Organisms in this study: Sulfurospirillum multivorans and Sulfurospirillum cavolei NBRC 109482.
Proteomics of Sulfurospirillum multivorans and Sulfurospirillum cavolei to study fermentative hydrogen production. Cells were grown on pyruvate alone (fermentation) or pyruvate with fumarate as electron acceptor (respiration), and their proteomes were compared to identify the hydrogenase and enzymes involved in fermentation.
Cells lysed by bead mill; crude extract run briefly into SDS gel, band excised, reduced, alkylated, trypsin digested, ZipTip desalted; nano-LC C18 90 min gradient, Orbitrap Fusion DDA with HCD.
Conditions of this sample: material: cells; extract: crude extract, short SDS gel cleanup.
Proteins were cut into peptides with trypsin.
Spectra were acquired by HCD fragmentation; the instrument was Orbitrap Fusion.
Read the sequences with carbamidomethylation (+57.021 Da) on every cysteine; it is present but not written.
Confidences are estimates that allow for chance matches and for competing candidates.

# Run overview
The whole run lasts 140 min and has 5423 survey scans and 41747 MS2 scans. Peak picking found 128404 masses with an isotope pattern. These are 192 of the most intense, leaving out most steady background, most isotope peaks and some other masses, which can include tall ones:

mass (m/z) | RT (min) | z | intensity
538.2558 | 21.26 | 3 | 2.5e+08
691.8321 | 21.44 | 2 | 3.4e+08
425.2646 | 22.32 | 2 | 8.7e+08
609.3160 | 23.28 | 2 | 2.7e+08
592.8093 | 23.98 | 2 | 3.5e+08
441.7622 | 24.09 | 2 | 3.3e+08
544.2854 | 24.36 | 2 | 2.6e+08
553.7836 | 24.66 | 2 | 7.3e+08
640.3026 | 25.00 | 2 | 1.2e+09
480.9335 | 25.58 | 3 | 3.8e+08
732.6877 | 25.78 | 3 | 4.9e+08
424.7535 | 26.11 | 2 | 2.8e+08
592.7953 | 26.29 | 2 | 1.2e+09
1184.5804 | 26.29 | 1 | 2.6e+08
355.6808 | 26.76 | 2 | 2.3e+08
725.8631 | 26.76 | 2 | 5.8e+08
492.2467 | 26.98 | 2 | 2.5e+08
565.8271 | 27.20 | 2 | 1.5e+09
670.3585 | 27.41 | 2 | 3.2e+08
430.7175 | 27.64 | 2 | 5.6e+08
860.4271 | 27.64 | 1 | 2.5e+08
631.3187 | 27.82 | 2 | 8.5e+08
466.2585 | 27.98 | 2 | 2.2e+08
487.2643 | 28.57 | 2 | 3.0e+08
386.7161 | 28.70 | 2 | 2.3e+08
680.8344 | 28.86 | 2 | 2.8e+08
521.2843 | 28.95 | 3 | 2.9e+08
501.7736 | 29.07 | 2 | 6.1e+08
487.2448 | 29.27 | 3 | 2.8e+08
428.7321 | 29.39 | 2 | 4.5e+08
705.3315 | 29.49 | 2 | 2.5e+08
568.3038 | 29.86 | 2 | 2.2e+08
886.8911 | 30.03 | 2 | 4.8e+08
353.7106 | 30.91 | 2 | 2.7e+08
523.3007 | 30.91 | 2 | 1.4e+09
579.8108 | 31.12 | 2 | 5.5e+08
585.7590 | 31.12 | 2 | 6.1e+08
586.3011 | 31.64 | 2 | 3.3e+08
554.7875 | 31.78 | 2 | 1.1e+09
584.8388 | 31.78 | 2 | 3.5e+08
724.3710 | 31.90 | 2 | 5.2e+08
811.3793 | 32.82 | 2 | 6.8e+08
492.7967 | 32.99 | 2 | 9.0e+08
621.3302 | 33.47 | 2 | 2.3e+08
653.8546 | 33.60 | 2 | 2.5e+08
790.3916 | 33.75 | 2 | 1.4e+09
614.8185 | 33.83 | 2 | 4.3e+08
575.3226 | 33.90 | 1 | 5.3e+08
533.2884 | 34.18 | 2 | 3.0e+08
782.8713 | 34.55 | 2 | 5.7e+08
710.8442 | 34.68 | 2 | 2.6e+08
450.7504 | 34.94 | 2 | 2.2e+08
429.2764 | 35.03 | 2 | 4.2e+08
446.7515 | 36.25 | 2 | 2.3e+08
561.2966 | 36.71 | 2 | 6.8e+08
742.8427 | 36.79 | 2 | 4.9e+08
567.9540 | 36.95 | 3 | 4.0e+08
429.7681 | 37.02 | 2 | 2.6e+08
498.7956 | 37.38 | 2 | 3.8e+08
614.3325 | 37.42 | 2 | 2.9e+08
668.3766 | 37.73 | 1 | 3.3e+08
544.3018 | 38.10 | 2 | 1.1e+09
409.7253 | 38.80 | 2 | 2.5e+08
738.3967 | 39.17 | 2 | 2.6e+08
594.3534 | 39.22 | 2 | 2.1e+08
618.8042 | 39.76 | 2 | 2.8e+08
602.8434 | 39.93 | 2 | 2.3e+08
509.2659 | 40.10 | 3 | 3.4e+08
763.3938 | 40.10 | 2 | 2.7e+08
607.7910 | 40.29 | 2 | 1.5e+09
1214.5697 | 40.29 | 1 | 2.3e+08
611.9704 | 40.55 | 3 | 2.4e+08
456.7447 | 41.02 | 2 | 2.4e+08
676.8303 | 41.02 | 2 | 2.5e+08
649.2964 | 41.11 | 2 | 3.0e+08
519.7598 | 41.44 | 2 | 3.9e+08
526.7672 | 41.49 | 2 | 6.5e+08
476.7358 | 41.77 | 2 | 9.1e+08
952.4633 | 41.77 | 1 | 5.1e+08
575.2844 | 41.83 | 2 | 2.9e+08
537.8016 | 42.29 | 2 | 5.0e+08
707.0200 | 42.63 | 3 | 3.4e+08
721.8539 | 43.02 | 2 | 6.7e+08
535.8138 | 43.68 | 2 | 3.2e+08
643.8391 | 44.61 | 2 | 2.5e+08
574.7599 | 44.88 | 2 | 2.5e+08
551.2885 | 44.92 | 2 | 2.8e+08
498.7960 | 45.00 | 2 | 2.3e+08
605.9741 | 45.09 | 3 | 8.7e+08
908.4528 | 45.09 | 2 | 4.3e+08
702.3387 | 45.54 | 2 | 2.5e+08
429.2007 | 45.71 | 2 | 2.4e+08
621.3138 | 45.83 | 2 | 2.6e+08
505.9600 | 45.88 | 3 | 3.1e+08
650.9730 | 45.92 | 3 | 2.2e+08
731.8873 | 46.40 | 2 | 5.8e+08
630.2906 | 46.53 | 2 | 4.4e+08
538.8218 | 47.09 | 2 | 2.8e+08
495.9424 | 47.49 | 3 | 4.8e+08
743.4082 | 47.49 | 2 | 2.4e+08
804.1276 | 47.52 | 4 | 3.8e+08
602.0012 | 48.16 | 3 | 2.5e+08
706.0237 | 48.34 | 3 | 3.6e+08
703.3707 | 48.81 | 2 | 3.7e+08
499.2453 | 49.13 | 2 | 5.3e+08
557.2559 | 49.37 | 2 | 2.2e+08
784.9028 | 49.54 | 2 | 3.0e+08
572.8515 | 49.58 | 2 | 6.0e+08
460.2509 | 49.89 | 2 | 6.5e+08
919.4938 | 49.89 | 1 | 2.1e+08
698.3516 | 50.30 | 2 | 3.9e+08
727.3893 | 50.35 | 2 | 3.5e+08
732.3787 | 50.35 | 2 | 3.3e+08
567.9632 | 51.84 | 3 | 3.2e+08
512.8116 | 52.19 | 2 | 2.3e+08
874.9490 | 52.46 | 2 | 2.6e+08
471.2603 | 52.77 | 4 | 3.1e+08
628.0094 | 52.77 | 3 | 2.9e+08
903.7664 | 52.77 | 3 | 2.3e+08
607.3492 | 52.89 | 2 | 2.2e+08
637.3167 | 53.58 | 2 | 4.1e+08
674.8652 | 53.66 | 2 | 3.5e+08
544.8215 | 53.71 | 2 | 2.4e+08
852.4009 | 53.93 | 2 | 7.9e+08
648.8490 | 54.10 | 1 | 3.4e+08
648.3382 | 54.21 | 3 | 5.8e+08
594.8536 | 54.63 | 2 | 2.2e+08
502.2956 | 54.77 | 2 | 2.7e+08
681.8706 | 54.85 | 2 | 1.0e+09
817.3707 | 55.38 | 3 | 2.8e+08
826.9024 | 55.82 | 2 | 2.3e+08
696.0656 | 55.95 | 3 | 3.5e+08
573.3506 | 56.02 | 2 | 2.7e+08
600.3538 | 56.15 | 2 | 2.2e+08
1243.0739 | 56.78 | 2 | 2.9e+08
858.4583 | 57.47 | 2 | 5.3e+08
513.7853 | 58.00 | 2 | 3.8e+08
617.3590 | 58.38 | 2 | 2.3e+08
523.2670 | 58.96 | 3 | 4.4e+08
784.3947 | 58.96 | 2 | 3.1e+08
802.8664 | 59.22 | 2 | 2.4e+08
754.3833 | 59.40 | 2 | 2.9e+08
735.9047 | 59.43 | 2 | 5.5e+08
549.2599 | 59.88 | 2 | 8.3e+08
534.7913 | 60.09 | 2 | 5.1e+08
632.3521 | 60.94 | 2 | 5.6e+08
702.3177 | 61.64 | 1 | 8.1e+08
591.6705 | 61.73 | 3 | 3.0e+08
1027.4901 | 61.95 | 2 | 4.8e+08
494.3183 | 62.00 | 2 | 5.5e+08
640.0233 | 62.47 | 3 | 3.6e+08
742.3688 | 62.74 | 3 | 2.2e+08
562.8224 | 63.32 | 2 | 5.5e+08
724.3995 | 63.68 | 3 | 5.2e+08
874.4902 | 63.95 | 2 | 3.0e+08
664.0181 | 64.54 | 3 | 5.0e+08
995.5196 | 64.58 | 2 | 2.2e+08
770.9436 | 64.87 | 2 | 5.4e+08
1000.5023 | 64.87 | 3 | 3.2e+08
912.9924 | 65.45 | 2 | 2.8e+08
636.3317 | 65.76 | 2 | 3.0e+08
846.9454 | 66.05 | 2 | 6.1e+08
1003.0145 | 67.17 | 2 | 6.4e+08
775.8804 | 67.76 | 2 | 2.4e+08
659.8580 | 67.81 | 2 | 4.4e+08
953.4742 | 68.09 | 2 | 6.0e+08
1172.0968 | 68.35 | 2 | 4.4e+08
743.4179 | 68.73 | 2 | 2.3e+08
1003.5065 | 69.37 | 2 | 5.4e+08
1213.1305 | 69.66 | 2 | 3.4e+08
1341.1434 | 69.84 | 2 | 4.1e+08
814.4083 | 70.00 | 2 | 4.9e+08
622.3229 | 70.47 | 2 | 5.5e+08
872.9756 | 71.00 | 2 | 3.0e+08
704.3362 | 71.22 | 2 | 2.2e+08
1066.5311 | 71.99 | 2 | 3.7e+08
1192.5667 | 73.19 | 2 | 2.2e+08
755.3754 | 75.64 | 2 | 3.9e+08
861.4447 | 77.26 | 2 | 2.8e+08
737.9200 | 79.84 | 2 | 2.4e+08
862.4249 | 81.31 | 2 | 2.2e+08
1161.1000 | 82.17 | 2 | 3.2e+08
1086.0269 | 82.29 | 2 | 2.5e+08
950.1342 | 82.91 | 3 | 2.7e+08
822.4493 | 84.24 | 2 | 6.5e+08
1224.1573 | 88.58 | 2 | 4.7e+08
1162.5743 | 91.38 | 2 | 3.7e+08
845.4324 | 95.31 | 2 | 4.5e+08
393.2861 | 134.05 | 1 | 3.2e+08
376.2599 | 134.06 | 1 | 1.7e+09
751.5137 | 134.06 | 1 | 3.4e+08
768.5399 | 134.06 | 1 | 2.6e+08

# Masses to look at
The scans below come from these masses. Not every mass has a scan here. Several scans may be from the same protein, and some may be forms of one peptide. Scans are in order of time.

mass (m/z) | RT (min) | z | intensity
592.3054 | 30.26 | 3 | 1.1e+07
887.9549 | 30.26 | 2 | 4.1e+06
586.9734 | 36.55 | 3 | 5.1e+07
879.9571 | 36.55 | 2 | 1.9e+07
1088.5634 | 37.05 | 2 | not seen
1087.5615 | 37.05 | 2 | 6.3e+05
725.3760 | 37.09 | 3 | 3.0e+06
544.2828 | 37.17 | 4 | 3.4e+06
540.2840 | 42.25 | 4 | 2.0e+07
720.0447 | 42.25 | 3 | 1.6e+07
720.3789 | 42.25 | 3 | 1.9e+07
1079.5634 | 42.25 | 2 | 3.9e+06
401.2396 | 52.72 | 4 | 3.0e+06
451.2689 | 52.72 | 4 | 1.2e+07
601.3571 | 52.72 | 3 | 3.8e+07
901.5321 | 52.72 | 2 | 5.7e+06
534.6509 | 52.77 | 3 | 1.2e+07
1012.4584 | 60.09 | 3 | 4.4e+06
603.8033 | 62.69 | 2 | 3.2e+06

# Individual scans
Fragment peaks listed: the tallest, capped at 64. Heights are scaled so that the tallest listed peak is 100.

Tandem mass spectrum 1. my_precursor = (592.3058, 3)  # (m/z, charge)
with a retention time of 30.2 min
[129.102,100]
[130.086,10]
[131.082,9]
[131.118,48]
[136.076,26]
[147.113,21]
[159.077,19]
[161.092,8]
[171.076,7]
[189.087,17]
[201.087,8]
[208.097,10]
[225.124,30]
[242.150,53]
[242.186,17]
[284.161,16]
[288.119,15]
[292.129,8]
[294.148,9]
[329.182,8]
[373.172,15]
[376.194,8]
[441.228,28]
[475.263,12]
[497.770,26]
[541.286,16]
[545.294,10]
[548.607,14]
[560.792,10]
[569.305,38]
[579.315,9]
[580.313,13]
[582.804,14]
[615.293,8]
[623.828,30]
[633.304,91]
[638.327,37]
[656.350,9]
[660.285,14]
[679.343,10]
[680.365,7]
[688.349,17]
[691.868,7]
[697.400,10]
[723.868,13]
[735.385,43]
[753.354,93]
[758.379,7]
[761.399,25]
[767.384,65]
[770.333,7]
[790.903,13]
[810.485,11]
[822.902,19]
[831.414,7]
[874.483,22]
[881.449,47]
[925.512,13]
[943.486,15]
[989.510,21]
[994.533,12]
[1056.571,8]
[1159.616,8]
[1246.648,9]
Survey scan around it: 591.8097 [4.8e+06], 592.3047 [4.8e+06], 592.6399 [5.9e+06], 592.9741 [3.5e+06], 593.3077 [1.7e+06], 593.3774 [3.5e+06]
Fragment matches: y1 (147.11), y2 (294.15), y6 (633.30), y7 (761.40), y8 (874.48), y9 (989.51), y11 (1159.62), y11++ (580.31), y12 (1246.65), y12++ (623.83), y13++ (688.35), y14++ (723.87), y15++ (767.38), y16++ (831.41), b2 (242.15), b3 (329.18), y1-H2O (129.10), y1-NH3 (130.09), y6-CH4SO (569.31), y7-CH4SO (697.40), y8-CH4SO (810.49), y9-CH4SO (925.51), y13-CH4SO++ (656.35), y13-H2O++ (679.34), y14-CH4SO++ (691.87), y15-CH4SO++ (735.39), y15-H2O++ (758.38), y16-NH3++ (822.90), b2-NH3 (225.12), SAE internal (288.12), SGLD internal (373.17)
Interpretation: IQSAESGLDIKPGNAM[+15.9949]K
Reliability: firm
Protein: Large ribosomal subunit protein uL2 (rplB, A0AA86AND8)

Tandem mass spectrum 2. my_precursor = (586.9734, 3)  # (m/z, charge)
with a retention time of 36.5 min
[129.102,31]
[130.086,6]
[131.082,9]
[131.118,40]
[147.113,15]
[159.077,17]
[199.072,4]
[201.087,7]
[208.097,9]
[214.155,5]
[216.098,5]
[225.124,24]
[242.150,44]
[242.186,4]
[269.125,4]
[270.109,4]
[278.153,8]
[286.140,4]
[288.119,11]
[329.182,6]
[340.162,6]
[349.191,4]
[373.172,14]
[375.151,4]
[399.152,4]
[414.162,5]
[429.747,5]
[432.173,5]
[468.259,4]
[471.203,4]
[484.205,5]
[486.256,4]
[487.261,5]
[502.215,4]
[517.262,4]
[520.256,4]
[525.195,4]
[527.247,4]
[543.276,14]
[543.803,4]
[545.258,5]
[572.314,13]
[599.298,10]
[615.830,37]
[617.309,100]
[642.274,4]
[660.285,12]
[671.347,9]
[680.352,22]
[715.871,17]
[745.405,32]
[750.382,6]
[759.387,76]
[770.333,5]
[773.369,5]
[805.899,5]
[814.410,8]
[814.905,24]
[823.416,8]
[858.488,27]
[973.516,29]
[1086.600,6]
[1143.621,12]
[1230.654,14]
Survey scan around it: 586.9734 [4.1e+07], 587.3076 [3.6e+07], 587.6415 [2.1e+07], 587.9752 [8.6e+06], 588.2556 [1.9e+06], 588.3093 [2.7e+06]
Against scan 1, this peptide measures about 16.00 Da lighter. Recurring here: scan 1's b2, b3 and y1. Moved by the same mass: scan 1's y2 to 278.15, y6 to 617.31, y7 to 745.41, y8 to 858.49, y9 to 973.52.
Fragment matches: y1 (147.11), y2 (278.15), y3 (349.19), y5 (520.26), y6 (617.31), y7 (745.41), y8 (858.49), y8++ (429.75), y9 (973.52), y9++ (487.26), y10 (1086.60), y10++ (543.80), y11 (1143.62), y11++ (572.31), y12 (1230.65), y12++ (615.83), y13++ (680.35), y14++ (715.87), y15++ (759.39), y16++ (823.42), b2 (242.15), b3 (329.18), y1-H2O (129.10), y1-NH3 (130.09), y13-H2O++ (671.35), y15-H2O++ (750.38), y16-H2O++ (814.41), y16-NH3++ (814.91), b2-NH3 (225.12), a2 (214.16), SA-CO internal (131.08), SA internal (159.08), AE internal (201.09), QS internal (216.10), IK internal (242.19), PGN internal (269.13), SAE-H2O internal (270.11), GLD internal (286.14), SAE internal (288.12), PGNA internal (340.16), SGLD internal (373.17), SAES internal (375.15), PGNAM internal (471.20)
Interpretation: IQSAESGLDIKPGNAMK
Reliability: firm
Protein: Large ribosomal subunit protein uL2 (rplB, A0AA86AND8)

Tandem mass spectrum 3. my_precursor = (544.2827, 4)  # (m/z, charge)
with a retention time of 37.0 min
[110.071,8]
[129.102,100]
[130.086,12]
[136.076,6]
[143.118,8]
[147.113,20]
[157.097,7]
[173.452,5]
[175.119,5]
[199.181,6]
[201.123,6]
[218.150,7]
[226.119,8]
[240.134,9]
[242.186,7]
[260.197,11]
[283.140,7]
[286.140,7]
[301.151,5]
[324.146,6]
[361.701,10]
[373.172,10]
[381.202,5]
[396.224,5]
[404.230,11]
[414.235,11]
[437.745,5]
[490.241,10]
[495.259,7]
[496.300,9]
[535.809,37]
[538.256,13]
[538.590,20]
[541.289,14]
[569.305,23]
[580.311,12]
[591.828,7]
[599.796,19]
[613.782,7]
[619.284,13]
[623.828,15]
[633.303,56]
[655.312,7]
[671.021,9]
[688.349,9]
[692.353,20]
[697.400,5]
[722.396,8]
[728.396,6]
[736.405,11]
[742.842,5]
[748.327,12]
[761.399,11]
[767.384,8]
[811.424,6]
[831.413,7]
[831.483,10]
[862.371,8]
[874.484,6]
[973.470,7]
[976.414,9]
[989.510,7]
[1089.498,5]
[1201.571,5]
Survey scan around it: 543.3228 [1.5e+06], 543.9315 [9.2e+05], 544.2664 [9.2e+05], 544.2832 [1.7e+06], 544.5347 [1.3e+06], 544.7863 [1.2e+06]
Relative to scan 1, the neutral mass is about 399.21 Da heavier. Shared peaks include scan 1's y7, y8, y9, y11++, y12++, y13++, y15++ and y16++. Moved by the same mass: that scan's b3 to 728.40 (b7 here).
Fragment matches: y1 (147.11), y6 (633.30), y7 (761.40), y7++ (381.20), y8 (874.48), y8++ (437.75), y9 (989.51), y9++ (495.26), y11++ (580.31), y12++ (623.83), y13++ (688.35), y15++ (767.38), y16++ (831.41), y20+++ (692.35), b2 (157.10), b7 (728.40), y1-NH3 (130.09), y6-CH4SO (569.31), y7-CH4SO (697.40), y12-CH4SO++ (591.83), b16-NH3++ (811.42), a2 (129.10), KI internal (242.19), GLD internal (286.14), GDK internal (301.15), SGLD internal (373.17), GDKI internal (414.24)
Interpretation: VGDKIQSAESGLDIKPGNAM[+15.9949]K
Reliability: firm
Protein: Large ribosomal subunit protein uL2 (rplB, A0AA86AND8)

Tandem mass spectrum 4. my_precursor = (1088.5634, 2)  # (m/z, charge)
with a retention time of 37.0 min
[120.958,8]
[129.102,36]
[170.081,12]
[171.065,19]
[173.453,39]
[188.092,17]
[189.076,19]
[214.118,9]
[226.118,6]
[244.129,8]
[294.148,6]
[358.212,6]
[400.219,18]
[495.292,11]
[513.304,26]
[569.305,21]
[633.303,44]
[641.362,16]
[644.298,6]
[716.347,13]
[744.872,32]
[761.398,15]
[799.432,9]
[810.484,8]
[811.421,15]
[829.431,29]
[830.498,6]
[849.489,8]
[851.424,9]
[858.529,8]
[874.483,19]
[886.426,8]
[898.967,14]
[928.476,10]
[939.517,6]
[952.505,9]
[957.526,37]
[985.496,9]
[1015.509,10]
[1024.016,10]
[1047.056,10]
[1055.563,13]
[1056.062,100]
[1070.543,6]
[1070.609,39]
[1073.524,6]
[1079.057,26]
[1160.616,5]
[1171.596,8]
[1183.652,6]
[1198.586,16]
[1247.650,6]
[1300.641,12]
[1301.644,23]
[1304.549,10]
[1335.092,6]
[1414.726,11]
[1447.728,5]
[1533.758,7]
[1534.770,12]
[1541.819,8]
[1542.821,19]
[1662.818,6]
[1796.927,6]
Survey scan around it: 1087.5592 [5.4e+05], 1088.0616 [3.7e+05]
Fragment matches: y2 (294.15), y6 (633.30), y7 (761.40), y8 (874.48), y15 (1533.76), b4 (400.22), b5 (513.30), b6 (641.36), b8 (799.43), b9 (928.48), b10 (1015.51), b13 (1300.64), b15 (1541.82), y6-CH4SO (569.31), y8-CH4SO (810.48), b5-H2O (495.29), b16-NH3++ (811.42), a2 (129.10), a3 (244.13), prec-CH4SO++ (1055.56), prec-NH3++ (1079.06), prec-CH4SO++ isotope (1056.06), b13 isotope (1301.64), y15 isotope (1534.77), b15 isotope (1542.82)
Interpretation: VGDKIQSAESGLDIKPGNAM[+15.9949]K picked at isotope +2
Reliability: good
Could also be: VGDKIQSAESGLDIKP[+15.9949]GNAMK picked at isotope +2 [speculative]
Protein: Large ribosomal subunit protein uL2 (rplB, A0AA86AND8)

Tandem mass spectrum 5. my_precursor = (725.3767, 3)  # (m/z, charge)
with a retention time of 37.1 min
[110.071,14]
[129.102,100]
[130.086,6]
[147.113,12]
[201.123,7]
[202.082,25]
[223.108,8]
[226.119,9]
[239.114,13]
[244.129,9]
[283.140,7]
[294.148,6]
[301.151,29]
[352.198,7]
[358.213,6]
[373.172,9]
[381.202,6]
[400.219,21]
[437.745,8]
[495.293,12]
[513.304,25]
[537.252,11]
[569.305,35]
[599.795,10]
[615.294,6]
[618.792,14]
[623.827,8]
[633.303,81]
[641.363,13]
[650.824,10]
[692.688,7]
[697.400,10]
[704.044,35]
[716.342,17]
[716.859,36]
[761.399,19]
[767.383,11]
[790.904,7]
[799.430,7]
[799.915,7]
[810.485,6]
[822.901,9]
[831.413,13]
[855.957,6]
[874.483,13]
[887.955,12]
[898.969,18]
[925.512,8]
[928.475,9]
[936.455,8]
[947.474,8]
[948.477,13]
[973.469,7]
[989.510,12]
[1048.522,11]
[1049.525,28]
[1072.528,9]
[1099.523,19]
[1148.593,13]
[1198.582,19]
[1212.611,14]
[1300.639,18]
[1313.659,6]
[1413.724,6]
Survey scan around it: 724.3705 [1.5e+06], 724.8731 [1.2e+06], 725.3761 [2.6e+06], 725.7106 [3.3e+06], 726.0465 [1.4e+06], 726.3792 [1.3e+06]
The same neutral mass as scan 3, at another charge and at about the same time. Recurring here: that scan's y7, y7++, y8, y8++, y9, y12++, y15++ and y16++.
Fragment matches: y1 (147.11), y2 (294.15), y6 (633.30), y7 (761.40), y7++ (381.20), y8 (874.48), y8++ (437.75), y9 (989.51), y12++ (623.83), y15++ (767.38), y16++ (831.41), y17++ (887.96), b4 (400.22), b5 (513.30), b6 (641.36), b8 (799.43), b9 (928.48), b11 (1072.53), b13 (1300.64), b13++ (650.82), b14 (1413.72), y1-NH3 (130.09), y6-CH4SO (569.31), y7-CH4SO (697.40), y8-CH4SO (810.49), y9-CH4SO (925.51), y16-NH3++ (822.90), y17-CH4SO++ (855.96), b5-H2O (495.29), a2 (129.10), a3 (244.13), prec-CH4SO+++ (704.04), GDK internal (301.15), SGLD internal (373.17)
Interpretation: VGDKIQSAESGLDIKPGNAM[+15.9949]K
Reliability: firm
Protein: Large ribosomal subunit protein uL2 (rplB, A0AA86AND8)

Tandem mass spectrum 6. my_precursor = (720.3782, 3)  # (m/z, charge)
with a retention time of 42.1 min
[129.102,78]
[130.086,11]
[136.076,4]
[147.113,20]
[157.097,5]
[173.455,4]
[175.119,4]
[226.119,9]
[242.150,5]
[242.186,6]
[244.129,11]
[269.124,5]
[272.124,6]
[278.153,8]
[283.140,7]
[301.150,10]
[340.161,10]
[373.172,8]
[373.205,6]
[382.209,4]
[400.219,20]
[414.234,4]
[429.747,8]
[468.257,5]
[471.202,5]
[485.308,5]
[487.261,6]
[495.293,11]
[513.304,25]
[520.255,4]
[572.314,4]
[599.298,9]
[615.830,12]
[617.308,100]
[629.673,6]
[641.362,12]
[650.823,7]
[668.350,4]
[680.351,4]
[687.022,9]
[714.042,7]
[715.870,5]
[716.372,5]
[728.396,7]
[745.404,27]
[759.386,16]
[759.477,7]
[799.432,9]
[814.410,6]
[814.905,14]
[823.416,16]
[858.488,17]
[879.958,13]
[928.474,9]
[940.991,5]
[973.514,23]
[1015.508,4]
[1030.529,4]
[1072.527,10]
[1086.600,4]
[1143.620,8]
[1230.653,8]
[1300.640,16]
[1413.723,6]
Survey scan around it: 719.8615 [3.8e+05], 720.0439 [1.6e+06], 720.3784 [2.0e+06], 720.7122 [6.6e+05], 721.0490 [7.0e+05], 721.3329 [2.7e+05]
Fragment matches: y1 (147.11), y2 (278.15), y5 (520.26), y6 (617.31), y7 (745.40), y7++ (373.21), y8 (858.49), y8++ (429.75), y9 (973.51), y9++ (487.26), y10 (1086.60), y11 (1143.62), y11++ (572.31), y12 (1230.65), y12++ (615.83), y13++ (680.35), y14++ (715.87), y15++ (759.39), y16++ (823.42), y17++ (879.96), y18+++ (629.67), y20+++ (687.02), b2 (157.10), b3 (272.12), b4 (400.22), b5 (513.30), b6 (641.36), b7 (728.40), b8 (799.43), b9 (928.47), b10 (1015.51), b11 (1072.53), b13 (1300.64), b13++ (650.82), b14 (1413.72), b19++ (940.99), y1-NH3 (130.09), y16-H2O++ (814.41), y16-NH3++ (814.91), b4-H2O (382.21), b5-H2O (495.29), a2 (129.10), a3 (244.13), a5 (485.31), prec-H2O+++ (714.04), IQ internal (242.15), KI internal (242.19), PGN internal (269.12), GDK internal (301.15), PGNA internal (340.16), SGLD internal (373.17), GDKI internal (414.23), PGNAM internal (471.20), y14++ isotope (716.37)
Interpretation: VGDKIQSAESGLDIKPGNAMK picked at isotope +1
Reliability: firm
Protein: Large ribosomal subunit protein uL2 (rplB, A0AA86AND8)

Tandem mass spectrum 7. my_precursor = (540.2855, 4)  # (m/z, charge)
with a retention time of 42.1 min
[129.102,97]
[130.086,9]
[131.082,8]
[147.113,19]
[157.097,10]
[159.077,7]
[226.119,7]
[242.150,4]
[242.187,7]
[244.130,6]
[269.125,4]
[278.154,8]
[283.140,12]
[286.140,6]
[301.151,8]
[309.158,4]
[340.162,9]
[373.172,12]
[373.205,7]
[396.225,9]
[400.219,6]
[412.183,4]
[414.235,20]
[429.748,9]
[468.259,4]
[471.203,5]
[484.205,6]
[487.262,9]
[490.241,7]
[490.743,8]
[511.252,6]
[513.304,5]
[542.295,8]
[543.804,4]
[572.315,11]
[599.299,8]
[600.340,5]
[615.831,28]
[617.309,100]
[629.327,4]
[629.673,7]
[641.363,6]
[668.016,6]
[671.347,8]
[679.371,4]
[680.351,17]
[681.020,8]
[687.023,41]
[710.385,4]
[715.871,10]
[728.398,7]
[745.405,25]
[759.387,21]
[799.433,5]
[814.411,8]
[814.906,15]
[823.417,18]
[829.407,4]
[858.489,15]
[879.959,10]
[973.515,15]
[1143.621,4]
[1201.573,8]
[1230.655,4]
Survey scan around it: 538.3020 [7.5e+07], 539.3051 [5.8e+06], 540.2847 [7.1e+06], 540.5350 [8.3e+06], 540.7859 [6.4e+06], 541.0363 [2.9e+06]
Compared with scan 3, the neutral mass is about 15.99 Da lighter. The peaks in common include scan 3's b2, b7 and y1. Moved by the same mass, divided by the ion's charge: scan 3's y6 to 617.31, y7 to 745.41, y7++ to 373.21, y8 to 858.49, y8++ to 429.75.
Fragment matches: y1 (147.11), y2 (278.15), y6 (617.31), y6++ (309.16), y7 (745.41), y7++ (373.21), y8 (858.49), y8++ (429.75), y9 (973.52), y9++ (487.26), y10++ (543.80), y11 (1143.62), y11++ (572.32), y12 (1230.66), y12++ (615.83), y13++ (680.35), y14++ (715.87), y15++ (759.39), y16++ (823.42), y17++ (879.96), y18+++ (629.67), y19+++ (668.02), y20+++ (687.02), b2 (157.10), b4 (400.22), b5 (513.30), b6 (641.36), b7 (728.40), b8 (799.43), b20+++ (671.35), y1-NH3 (130.09), y16-H2O++ (814.41), y16-NH3++ (814.91), b7-H2O (710.39), a2 (129.10), a3 (244.13), SA-CO internal (131.08), SA internal (159.08), IQ internal (242.15), KI internal (242.19), PGN internal (269.13), GLD internal (286.14), GDK internal (301.15), PGNA internal (340.16), SGLD internal (373.17), GDKI internal (414.24), PGNAM internal (471.20)
Interpretation: VGDKIQSAESGLDIKPGNAMK
Reliability: firm
Protein: Large ribosomal subunit protein uL2 (rplB, A0AA86AND8)

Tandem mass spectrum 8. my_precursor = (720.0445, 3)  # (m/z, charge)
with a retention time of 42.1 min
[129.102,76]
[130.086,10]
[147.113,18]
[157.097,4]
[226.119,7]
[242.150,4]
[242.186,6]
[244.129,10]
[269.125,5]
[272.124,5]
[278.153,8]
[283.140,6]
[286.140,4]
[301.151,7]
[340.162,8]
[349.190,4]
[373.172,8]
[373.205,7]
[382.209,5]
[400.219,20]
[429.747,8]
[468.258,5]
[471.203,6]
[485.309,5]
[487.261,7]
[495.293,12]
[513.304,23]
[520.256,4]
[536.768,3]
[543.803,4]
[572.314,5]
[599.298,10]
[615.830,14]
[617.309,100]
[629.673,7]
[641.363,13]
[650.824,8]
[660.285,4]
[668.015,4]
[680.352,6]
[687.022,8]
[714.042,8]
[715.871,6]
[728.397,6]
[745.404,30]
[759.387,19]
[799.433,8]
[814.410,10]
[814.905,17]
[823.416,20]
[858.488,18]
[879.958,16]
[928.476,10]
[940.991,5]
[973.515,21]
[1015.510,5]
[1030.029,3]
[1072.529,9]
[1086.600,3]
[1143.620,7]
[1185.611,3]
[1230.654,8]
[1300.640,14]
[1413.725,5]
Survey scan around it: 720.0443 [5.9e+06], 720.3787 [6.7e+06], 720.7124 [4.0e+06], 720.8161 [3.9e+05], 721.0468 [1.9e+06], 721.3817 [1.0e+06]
The same neutral mass as scan 7, at another charge and at about the same time. Shared peaks include scan 7's y13++, y14++, y15++, y16++, y17++, y18+++, y19+++ and y20+++.
Fragment matches: y1 (147.11), y2 (278.15), y3 (349.19), y5 (520.26), y6 (617.31), y7 (745.40), y7++ (373.21), y8 (858.49), y8++ (429.75), y9 (973.52), y9++ (487.26), y10 (1086.60), y10++ (543.80), y11 (1143.62), y11++ (572.31), y12 (1230.65), y12++ (615.83), y13++ (680.35), y14++ (715.87), y15++ (759.39), y16++ (823.42), y17++ (879.96), y18+++ (629.67), y19+++ (668.02), y20++ (1030.03), y20+++ (687.02), b2 (157.10), b3 (272.12), b4 (400.22), b5 (513.30), b6 (641.36), b7 (728.40), b8 (799.43), b9 (928.48), b10 (1015.51), b11 (1072.53), b11++ (536.77), b12 (1185.61), b13 (1300.64), b13++ (650.82), b14 (1413.73), b19++ (940.99), y1-NH3 (130.09), y16-H2O++ (814.41), y16-NH3++ (814.91), b4-H2O (382.21), b5-H2O (495.29), a2 (129.10), a3 (244.13), a5 (485.31), prec-H2O+++ (714.04), IQ internal (242.15), KI internal (242.19), PGN internal (269.13), GLD internal (286.14), GDK internal (301.15), PGNA internal (340.16), SGLD internal (373.17), PGNAM internal (471.20)
Interpretation: VGDKIQSAESGLDIKPGNAMK
Reliability: firm
Protein: Large ribosomal subunit protein uL2 (rplB, A0AA86AND8)

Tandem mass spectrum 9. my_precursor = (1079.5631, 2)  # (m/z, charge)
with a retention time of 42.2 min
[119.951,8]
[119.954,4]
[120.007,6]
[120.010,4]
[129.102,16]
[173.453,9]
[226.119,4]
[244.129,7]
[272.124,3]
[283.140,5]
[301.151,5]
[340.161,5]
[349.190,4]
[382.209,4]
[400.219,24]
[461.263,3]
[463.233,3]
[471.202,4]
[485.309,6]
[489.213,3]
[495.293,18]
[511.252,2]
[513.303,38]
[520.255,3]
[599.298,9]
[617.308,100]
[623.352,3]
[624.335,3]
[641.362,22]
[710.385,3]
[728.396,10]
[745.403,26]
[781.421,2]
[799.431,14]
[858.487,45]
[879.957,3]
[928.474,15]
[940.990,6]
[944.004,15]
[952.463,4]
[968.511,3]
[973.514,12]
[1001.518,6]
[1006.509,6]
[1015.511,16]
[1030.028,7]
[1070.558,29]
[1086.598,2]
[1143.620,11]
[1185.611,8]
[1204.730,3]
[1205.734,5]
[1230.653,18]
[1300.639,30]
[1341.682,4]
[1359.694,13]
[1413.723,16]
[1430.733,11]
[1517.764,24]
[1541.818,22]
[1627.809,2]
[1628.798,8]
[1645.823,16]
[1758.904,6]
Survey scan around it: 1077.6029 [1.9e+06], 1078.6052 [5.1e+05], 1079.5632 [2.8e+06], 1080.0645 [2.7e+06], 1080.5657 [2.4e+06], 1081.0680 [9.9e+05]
Same neutral mass as scan 8, in a different charge state and at about the same time. Recurring here: scan 8's y7, y8, y9, y10, y11, y12, y17++ and y20++.
Fragment matches: y3 (349.19), y4 (463.23), y5 (520.26), y6 (617.31), y7 (745.40), y8 (858.49), y9 (973.51), y10 (1086.60), y11 (1143.62), y12 (1230.65), y13 (1359.69), y14 (1430.73), y15 (1517.76), y16 (1645.82), y17 (1758.90), y17++ (879.96), y18++ (944.00), y19++ (1001.52), y20++ (1030.03), b3 (272.12), b4 (400.22), b5 (513.30), b6 (641.36), b7 (728.40), b8 (799.43), b9 (928.47), b10 (1015.51), b12 (1185.61), b13 (1300.64), b14 (1413.72), b15 (1541.82), b19++ (940.99), b20++ (1006.51), y13-H2O (1341.68), y16-H2O (1627.81), y16-NH3 (1628.80), b4-H2O (382.21), b5-H2O (495.29), b6-H2O (623.35), b6-NH3 (624.34), b7-H2O (710.39), b8-H2O (781.42), a2 (129.10), a3 (244.13), a5 (485.31), prec-H2O++ (1070.56), GDK internal (301.15), PGNA internal (340.16), PGNAM internal (471.20)
Interpretation: VGDKIQSAESGLDIKPGNAMK
Reliability: firm
Protein: Large ribosomal subunit protein uL2 (rplB, A0AA86AND8)

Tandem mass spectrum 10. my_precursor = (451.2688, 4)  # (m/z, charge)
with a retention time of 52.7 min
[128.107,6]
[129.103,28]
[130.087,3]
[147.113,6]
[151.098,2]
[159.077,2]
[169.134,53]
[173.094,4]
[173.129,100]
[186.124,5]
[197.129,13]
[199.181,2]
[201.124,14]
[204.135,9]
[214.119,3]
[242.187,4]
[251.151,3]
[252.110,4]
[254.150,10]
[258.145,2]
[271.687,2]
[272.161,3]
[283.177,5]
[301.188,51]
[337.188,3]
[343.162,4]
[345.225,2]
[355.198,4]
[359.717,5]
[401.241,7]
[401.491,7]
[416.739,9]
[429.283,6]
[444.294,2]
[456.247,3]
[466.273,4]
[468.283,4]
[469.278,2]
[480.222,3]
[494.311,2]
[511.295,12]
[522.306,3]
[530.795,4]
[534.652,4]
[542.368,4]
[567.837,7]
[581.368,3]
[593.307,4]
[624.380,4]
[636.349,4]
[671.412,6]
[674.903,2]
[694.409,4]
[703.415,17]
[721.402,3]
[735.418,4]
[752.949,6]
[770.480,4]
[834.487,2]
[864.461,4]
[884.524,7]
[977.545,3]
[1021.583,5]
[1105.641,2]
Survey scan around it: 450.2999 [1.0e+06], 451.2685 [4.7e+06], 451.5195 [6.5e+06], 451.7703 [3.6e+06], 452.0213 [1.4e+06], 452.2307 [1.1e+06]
Fragment matches: y1 (147.11), y2 (204.14), y3 (301.19), y3++ (151.10), y4 (429.28), y5 (542.37), y5++ (271.69), y6 (671.41), y7 (770.48), y8 (884.52), y9 (1021.58), y9++ (511.30), y10++ (567.84), y11++ (624.38), y12++ (674.90), y13++ (703.42), y13+++ (469.28), y14++ (752.95), y15+++ (534.65), y15++++ (401.24), b2 (201.12), y1-H2O (129.10), y1-NH3 (130.09), y2-H2O (186.12), y3-H2O (283.18), y13-H2O++ (694.41), a2 (173.13), GT internal (159.08), PV-CO internal (169.13), PV internal (197.13), NV internal (214.12), LK internal (242.19), LH internal (251.15), HN internal (252.11), PVG internal (254.15), VGT internal (258.15), GTI internal (272.16), NVE internal (343.16), PVGT internal (355.20), NVEL internal (456.25), ELKP internal (468.28), HNVE internal (480.22), PVGTIL internal (581.37), y15++++ isotope (401.49)
Interpretation: SIPVGTILHNVELKPGK
Reliability: firm
Protein: Large ribosomal subunit protein uL2 (rplB, A0AA86AND8)

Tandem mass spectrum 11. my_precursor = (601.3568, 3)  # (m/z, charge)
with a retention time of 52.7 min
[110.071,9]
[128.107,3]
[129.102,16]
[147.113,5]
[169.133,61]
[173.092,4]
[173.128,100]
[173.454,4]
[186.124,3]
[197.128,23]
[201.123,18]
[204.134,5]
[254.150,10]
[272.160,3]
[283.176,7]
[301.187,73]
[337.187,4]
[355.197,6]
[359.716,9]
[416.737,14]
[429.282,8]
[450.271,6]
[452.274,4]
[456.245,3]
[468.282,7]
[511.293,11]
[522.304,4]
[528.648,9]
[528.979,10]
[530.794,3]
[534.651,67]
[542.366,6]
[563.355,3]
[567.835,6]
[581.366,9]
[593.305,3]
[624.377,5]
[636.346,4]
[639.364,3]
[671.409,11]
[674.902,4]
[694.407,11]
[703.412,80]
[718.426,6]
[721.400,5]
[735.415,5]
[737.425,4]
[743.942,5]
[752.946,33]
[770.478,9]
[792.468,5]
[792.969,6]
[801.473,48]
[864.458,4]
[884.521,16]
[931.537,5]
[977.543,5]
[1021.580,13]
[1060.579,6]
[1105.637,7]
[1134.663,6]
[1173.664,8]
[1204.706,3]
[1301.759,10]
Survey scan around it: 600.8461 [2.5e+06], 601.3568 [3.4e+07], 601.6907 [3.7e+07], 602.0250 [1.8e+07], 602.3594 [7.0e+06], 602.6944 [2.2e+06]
The same neutral mass as scan 10, in a different charge state and at about the same time. Recurring here: scan 10's y9, y9++, y10++, y11++, y12++, y13++, y14++ and y15+++.
Fragment matches: y1 (147.11), y2 (204.13), y3 (301.19), y4 (429.28), y5 (542.37), y6 (671.41), y7 (770.48), y8 (884.52), y9 (1021.58), y9++ (511.29), y10 (1134.66), y10++ (567.84), y11++ (624.38), y12++ (674.90), y13++ (703.41), y14++ (752.95), y15++ (801.47), y15+++ (534.65), b2 (201.12), y1-H2O (129.10), y2-H2O (186.12), y3-H2O (283.18), y13-H2O++ (694.41), y14-H2O++ (743.94), y15-H2O++ (792.47), a2 (173.13), PV-CO internal (169.13), PV internal (197.13), PVG internal (254.15), GTI internal (272.16), PVGT internal (355.20), NVEL internal (456.25), ELKP internal (468.28), PVGTIL internal (581.37), H immonium (110.07), y15-H2O++ isotope (792.97)
Interpretation: SIPVGTILHNVELKPGK
Reliability: firm
Protein: Large ribosomal subunit protein uL2 (rplB, A0AA86AND8)

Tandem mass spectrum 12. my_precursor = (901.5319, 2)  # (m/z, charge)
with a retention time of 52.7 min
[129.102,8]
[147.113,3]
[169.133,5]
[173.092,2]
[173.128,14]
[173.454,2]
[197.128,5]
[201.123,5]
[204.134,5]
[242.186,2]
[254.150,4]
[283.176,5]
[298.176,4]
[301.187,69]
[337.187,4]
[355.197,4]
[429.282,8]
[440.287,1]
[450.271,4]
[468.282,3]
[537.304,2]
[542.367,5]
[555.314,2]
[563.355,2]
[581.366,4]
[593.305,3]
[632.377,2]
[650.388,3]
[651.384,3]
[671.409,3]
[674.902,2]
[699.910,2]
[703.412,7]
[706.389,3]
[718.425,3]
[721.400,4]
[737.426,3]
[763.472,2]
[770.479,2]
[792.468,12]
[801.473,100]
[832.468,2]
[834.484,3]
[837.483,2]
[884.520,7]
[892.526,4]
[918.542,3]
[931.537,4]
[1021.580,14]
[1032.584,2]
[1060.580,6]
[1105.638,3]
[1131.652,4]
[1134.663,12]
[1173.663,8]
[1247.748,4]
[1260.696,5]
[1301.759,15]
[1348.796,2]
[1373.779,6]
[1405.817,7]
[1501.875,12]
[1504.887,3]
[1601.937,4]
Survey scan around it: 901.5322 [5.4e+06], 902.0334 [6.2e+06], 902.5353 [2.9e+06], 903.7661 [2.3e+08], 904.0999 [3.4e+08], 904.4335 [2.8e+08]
The same neutral mass as scan 11, in a different charge state and at about the same time. Recurring here: that scan's y6, y7, y8, y9, y10, y12++, y13++ and y15++.
Fragment matches: y1 (147.11), y2 (204.13), y3 (301.19), y4 (429.28), y5 (542.37), y6 (671.41), y7 (770.48), y8 (884.52), y9 (1021.58), y10 (1134.66), y11 (1247.75), y12 (1348.80), y12++ (674.90), y13 (1405.82), y13++ (703.41), y14 (1504.89), y15 (1601.94), y15++ (801.47), b2 (201.12), b3 (298.18), b6 (555.31), b9 (918.54), b10 (1032.58), b11 (1131.65), b12 (1260.70), b13 (1373.78), b14 (1501.88), y1-H2O (129.10), y3-H2O (283.18), y15-H2O++ (792.47), b6-H2O (537.30), b7-H2O (650.39), b8-H2O (763.47), a2 (173.13), prec-H2O++ (892.53), PV-CO internal (169.13), PV internal (197.13), LK internal (242.19), PVG internal (254.15), PVGT internal (355.20), ELKP internal (468.28), PVGTIL internal (581.37)
Interpretation: SIPVGTILHNVELKPGK
Reliability: firm
Protein: Large ribosomal subunit protein uL2 (rplB, A0AA86AND8)

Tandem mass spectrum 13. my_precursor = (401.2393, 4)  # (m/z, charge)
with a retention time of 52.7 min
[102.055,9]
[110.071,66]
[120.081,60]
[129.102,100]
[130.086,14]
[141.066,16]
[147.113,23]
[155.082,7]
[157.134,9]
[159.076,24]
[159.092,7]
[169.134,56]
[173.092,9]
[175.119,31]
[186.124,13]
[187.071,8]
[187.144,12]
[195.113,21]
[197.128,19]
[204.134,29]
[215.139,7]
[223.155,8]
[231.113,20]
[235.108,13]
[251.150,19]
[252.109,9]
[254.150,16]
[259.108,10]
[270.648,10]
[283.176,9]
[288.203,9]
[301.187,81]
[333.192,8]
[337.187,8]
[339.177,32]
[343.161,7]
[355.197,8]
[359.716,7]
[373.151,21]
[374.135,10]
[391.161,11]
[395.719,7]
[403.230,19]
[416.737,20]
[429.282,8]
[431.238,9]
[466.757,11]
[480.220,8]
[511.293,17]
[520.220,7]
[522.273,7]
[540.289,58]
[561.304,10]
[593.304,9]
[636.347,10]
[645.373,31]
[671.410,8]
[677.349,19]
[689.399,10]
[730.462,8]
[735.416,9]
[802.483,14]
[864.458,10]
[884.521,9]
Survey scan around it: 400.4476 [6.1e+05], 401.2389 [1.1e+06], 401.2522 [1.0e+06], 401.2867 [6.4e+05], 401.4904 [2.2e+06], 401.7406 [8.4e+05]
Relative to scan 10, the neutral mass is about 200.12 Da lighter. The two peak together, so the shorter may have broken off the longer in the ion source. Recurring here: that scan's y1, y2, y3, y4, y6, y8 and y9++.
Fragment matches: y1 (147.11), y2 (204.13), y3 (301.19), y4 (429.28), y6 (671.41), y8 (884.52), y9++ (511.29), b2 (197.13), b3 (254.15), b4 (355.20), b7++ (359.72), b8++ (416.74), y1-H2O (129.10), y1-NH3 (130.09), y2-H2O (186.12), y3-H2O (283.18), b4-H2O (337.19), a2 (169.13), NVE internal (343.16), HNVE internal (480.22), E immonium (102.06), H immonium (110.07)
Interpretation: PVGTILHNVELKPGK
Reliability: firm
Protein: Large ribosomal subunit protein uL2 (rplB, A0AA86AND8)

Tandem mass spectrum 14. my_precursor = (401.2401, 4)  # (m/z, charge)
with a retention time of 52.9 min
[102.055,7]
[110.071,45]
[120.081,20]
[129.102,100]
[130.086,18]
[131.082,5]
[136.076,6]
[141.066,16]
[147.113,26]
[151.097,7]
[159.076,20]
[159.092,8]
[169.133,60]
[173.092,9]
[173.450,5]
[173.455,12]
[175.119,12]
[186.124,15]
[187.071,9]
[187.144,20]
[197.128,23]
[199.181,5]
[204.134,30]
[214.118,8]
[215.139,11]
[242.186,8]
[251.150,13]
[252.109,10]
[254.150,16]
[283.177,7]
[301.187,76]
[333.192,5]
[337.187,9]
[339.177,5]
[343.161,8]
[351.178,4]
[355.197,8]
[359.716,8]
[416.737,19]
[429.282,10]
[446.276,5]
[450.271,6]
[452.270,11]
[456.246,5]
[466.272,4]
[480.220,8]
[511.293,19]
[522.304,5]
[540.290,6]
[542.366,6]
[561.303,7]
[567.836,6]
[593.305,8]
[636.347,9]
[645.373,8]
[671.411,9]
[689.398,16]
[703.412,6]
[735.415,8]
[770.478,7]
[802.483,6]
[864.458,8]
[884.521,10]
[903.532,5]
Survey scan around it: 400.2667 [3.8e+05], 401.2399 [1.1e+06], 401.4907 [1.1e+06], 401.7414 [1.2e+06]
The same precursor as scan 13 and at about the same time. Shared peaks include that scan's b8++, y1, y2, y3, y4, y6, y8 and y9++.
Fragment matches: y1 (147.11), y2 (204.13), y3 (301.19), y3++ (151.10), y4 (429.28), y5 (542.37), y6 (671.41), y7 (770.48), y8 (884.52), y9++ (511.29), y10++ (567.84), y12+++ (450.27), y13++ (703.41), b2 (197.13), b3 (254.15), b4 (355.20), b7++ (359.72), b8++ (416.74), b9++ (466.27), y1-H2O (129.10), y1-NH3 (130.09), y2-H2O (186.12), y3-H2O (283.18), b4-H2O (337.19), a2 (169.13), GT-CO internal (131.08), GT-H2O internal (141.07), GT internal (159.08), TI-CO internal (187.14), NV internal (214.12), TI internal (215.14), LK internal (242.19), LH internal (251.15), HN internal (252.11), NVE internal (343.16), HNV internal (351.18), NVEL internal (456.25), HNVE internal (480.22), E immonium (102.06), H immonium (110.07)
Interpretation: PVGTILHNVELKPGK
Reliability: firm
Protein: Large ribosomal subunit protein uL2 (rplB, A0AA86AND8)

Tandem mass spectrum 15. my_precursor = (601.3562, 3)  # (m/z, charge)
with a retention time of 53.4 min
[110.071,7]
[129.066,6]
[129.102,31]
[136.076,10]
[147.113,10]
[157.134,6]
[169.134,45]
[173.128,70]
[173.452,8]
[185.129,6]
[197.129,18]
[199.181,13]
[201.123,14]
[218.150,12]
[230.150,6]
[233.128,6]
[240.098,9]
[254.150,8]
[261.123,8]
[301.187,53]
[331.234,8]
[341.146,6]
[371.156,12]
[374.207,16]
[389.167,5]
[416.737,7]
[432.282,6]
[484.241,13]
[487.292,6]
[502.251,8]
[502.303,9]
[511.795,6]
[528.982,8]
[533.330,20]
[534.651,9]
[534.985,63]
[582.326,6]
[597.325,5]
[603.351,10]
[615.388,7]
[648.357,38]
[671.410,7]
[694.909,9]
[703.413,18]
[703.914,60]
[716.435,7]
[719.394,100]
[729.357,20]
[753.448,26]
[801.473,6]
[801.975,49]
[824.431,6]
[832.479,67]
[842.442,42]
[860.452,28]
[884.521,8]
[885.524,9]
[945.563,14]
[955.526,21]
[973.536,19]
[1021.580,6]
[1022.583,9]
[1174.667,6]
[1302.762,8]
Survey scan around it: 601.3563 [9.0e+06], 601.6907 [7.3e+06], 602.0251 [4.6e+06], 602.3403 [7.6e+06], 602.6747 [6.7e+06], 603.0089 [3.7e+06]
The same neutral mass as scan 10, at another charge. Recurring here: that scan's b2, y1, y3, y6, y8, y9, y13++ and y15+++.
Fragment matches: y1 (147.11), y3 (301.19), y6 (671.41), y8 (884.52), y9 (1021.58), y13++ (703.41), y14+++ (502.30), y15++ (801.47), y15+++ (534.65), b2 (201.12), y1-H2O (129.10), y7-NH3 (753.45), a2 (173.13), PVG internal (254.15), H immonium (110.07)
Interpretation: SIPVGTILHNVELKPGK
Reliability: good
Protein: Large ribosomal subunit protein uL2 (rplB, A0AA86AND8)

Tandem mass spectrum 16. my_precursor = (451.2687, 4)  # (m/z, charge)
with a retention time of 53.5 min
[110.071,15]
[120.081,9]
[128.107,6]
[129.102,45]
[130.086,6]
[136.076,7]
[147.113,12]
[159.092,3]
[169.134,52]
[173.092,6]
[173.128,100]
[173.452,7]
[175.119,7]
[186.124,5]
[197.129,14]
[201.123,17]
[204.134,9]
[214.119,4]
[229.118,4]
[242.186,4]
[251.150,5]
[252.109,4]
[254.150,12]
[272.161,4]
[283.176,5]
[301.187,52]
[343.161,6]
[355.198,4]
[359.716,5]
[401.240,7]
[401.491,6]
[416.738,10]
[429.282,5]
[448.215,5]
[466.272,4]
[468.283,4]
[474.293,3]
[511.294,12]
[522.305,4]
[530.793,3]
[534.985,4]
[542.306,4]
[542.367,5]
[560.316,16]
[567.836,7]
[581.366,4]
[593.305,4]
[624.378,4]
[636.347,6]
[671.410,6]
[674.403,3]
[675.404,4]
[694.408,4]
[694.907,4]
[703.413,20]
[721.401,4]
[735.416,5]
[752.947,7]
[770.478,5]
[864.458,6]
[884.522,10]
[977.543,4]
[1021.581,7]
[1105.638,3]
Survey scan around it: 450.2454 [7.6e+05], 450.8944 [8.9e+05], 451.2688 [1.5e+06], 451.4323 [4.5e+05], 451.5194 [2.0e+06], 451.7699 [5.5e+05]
Same precursor as scan 10. Recurring here: that scan's y8, y9, y9++, y10++, y11++, y13++, y14++ and y15++++.
Fragment matches: y1 (147.11), y2 (204.13), y3 (301.19), y4 (429.28), y5 (542.37), y6 (671.41), y7 (770.48), y8 (884.52), y9 (1021.58), y9++ (511.29), y10++ (567.84), y11++ (624.38), y13++ (703.41), y14++ (752.95), y15++++ (401.24), b2 (201.12), y1-H2O (129.10), y1-NH3 (130.09), y2-H2O (186.12), y3-H2O (283.18), y13-H2O++ (694.41), a2 (173.13), PV-CO internal (169.13), PV internal (197.13), NV internal (214.12), VE internal (229.12), LK internal (242.19), LH internal (251.15), HN internal (252.11), PVG internal (254.15), GTI internal (272.16), NVE internal (343.16), PVGT internal (355.20), ELKP internal (468.28), PVGTIL internal (581.37), H immonium (110.07), y15++++ isotope (401.49), y13-H2O++ isotope (694.91)
Interpretation: SIPVGTILHNVELKPGK
Reliability: firm
Protein: Large ribosomal subunit protein uL2 (rplB, A0AA86AND8)

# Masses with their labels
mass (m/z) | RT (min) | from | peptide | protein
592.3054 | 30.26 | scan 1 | IQSAESGLDIKPGNAM[+15.9949]K | rplB
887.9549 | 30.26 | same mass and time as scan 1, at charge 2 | IQSAESGLDIKPGNAM[+15.9949]K | rplB
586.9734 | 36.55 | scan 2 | IQSAESGLDIKPGNAMK | rplB
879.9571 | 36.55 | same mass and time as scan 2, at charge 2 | IQSAESGLDIKPGNAMK | rplB
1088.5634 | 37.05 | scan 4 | VGDKIQSAESGLDIKPGNAM[+15.9949]K picked at isotope +2 (site uncertain) | rplB
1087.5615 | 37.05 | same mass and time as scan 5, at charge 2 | VGDKIQSAESGLDIKPGNAM[+15.9949]K | rplB
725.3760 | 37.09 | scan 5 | VGDKIQSAESGLDIKPGNAM[+15.9949]K | rplB
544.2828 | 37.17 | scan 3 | VGDKIQSAESGLDIKPGNAM[+15.9949]K | rplB
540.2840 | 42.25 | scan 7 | VGDKIQSAESGLDIKPGNAMK | rplB
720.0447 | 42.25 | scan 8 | VGDKIQSAESGLDIKPGNAMK | rplB
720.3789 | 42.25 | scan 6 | VGDKIQSAESGLDIKPGNAMK picked at isotope +1 | rplB
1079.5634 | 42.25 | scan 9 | VGDKIQSAESGLDIKPGNAMK | rplB
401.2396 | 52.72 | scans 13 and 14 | PVGTILHNVELKPGK | rplB
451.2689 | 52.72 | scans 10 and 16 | SIPVGTILHNVELKPGK | rplB
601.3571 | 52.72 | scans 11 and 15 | SIPVGTILHNVELKPGK | rplB
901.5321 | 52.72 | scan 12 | SIPVGTILHNVELKPGK | rplB
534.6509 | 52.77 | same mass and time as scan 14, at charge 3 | PVGTILHNVELKPGK | rplB
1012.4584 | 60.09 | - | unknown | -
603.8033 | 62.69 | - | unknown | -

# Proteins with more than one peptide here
- Scans 1, 2, 3, 4, 5, 6, 7, 8, 9, 10, 11, 12, 13, 14, 15 and 16: 4 peptides of Large ribosomal subunit protein uL2 (rplB, A0AA86AND8). These scans cover residues 112-132 and 135-151 of its 276 residues.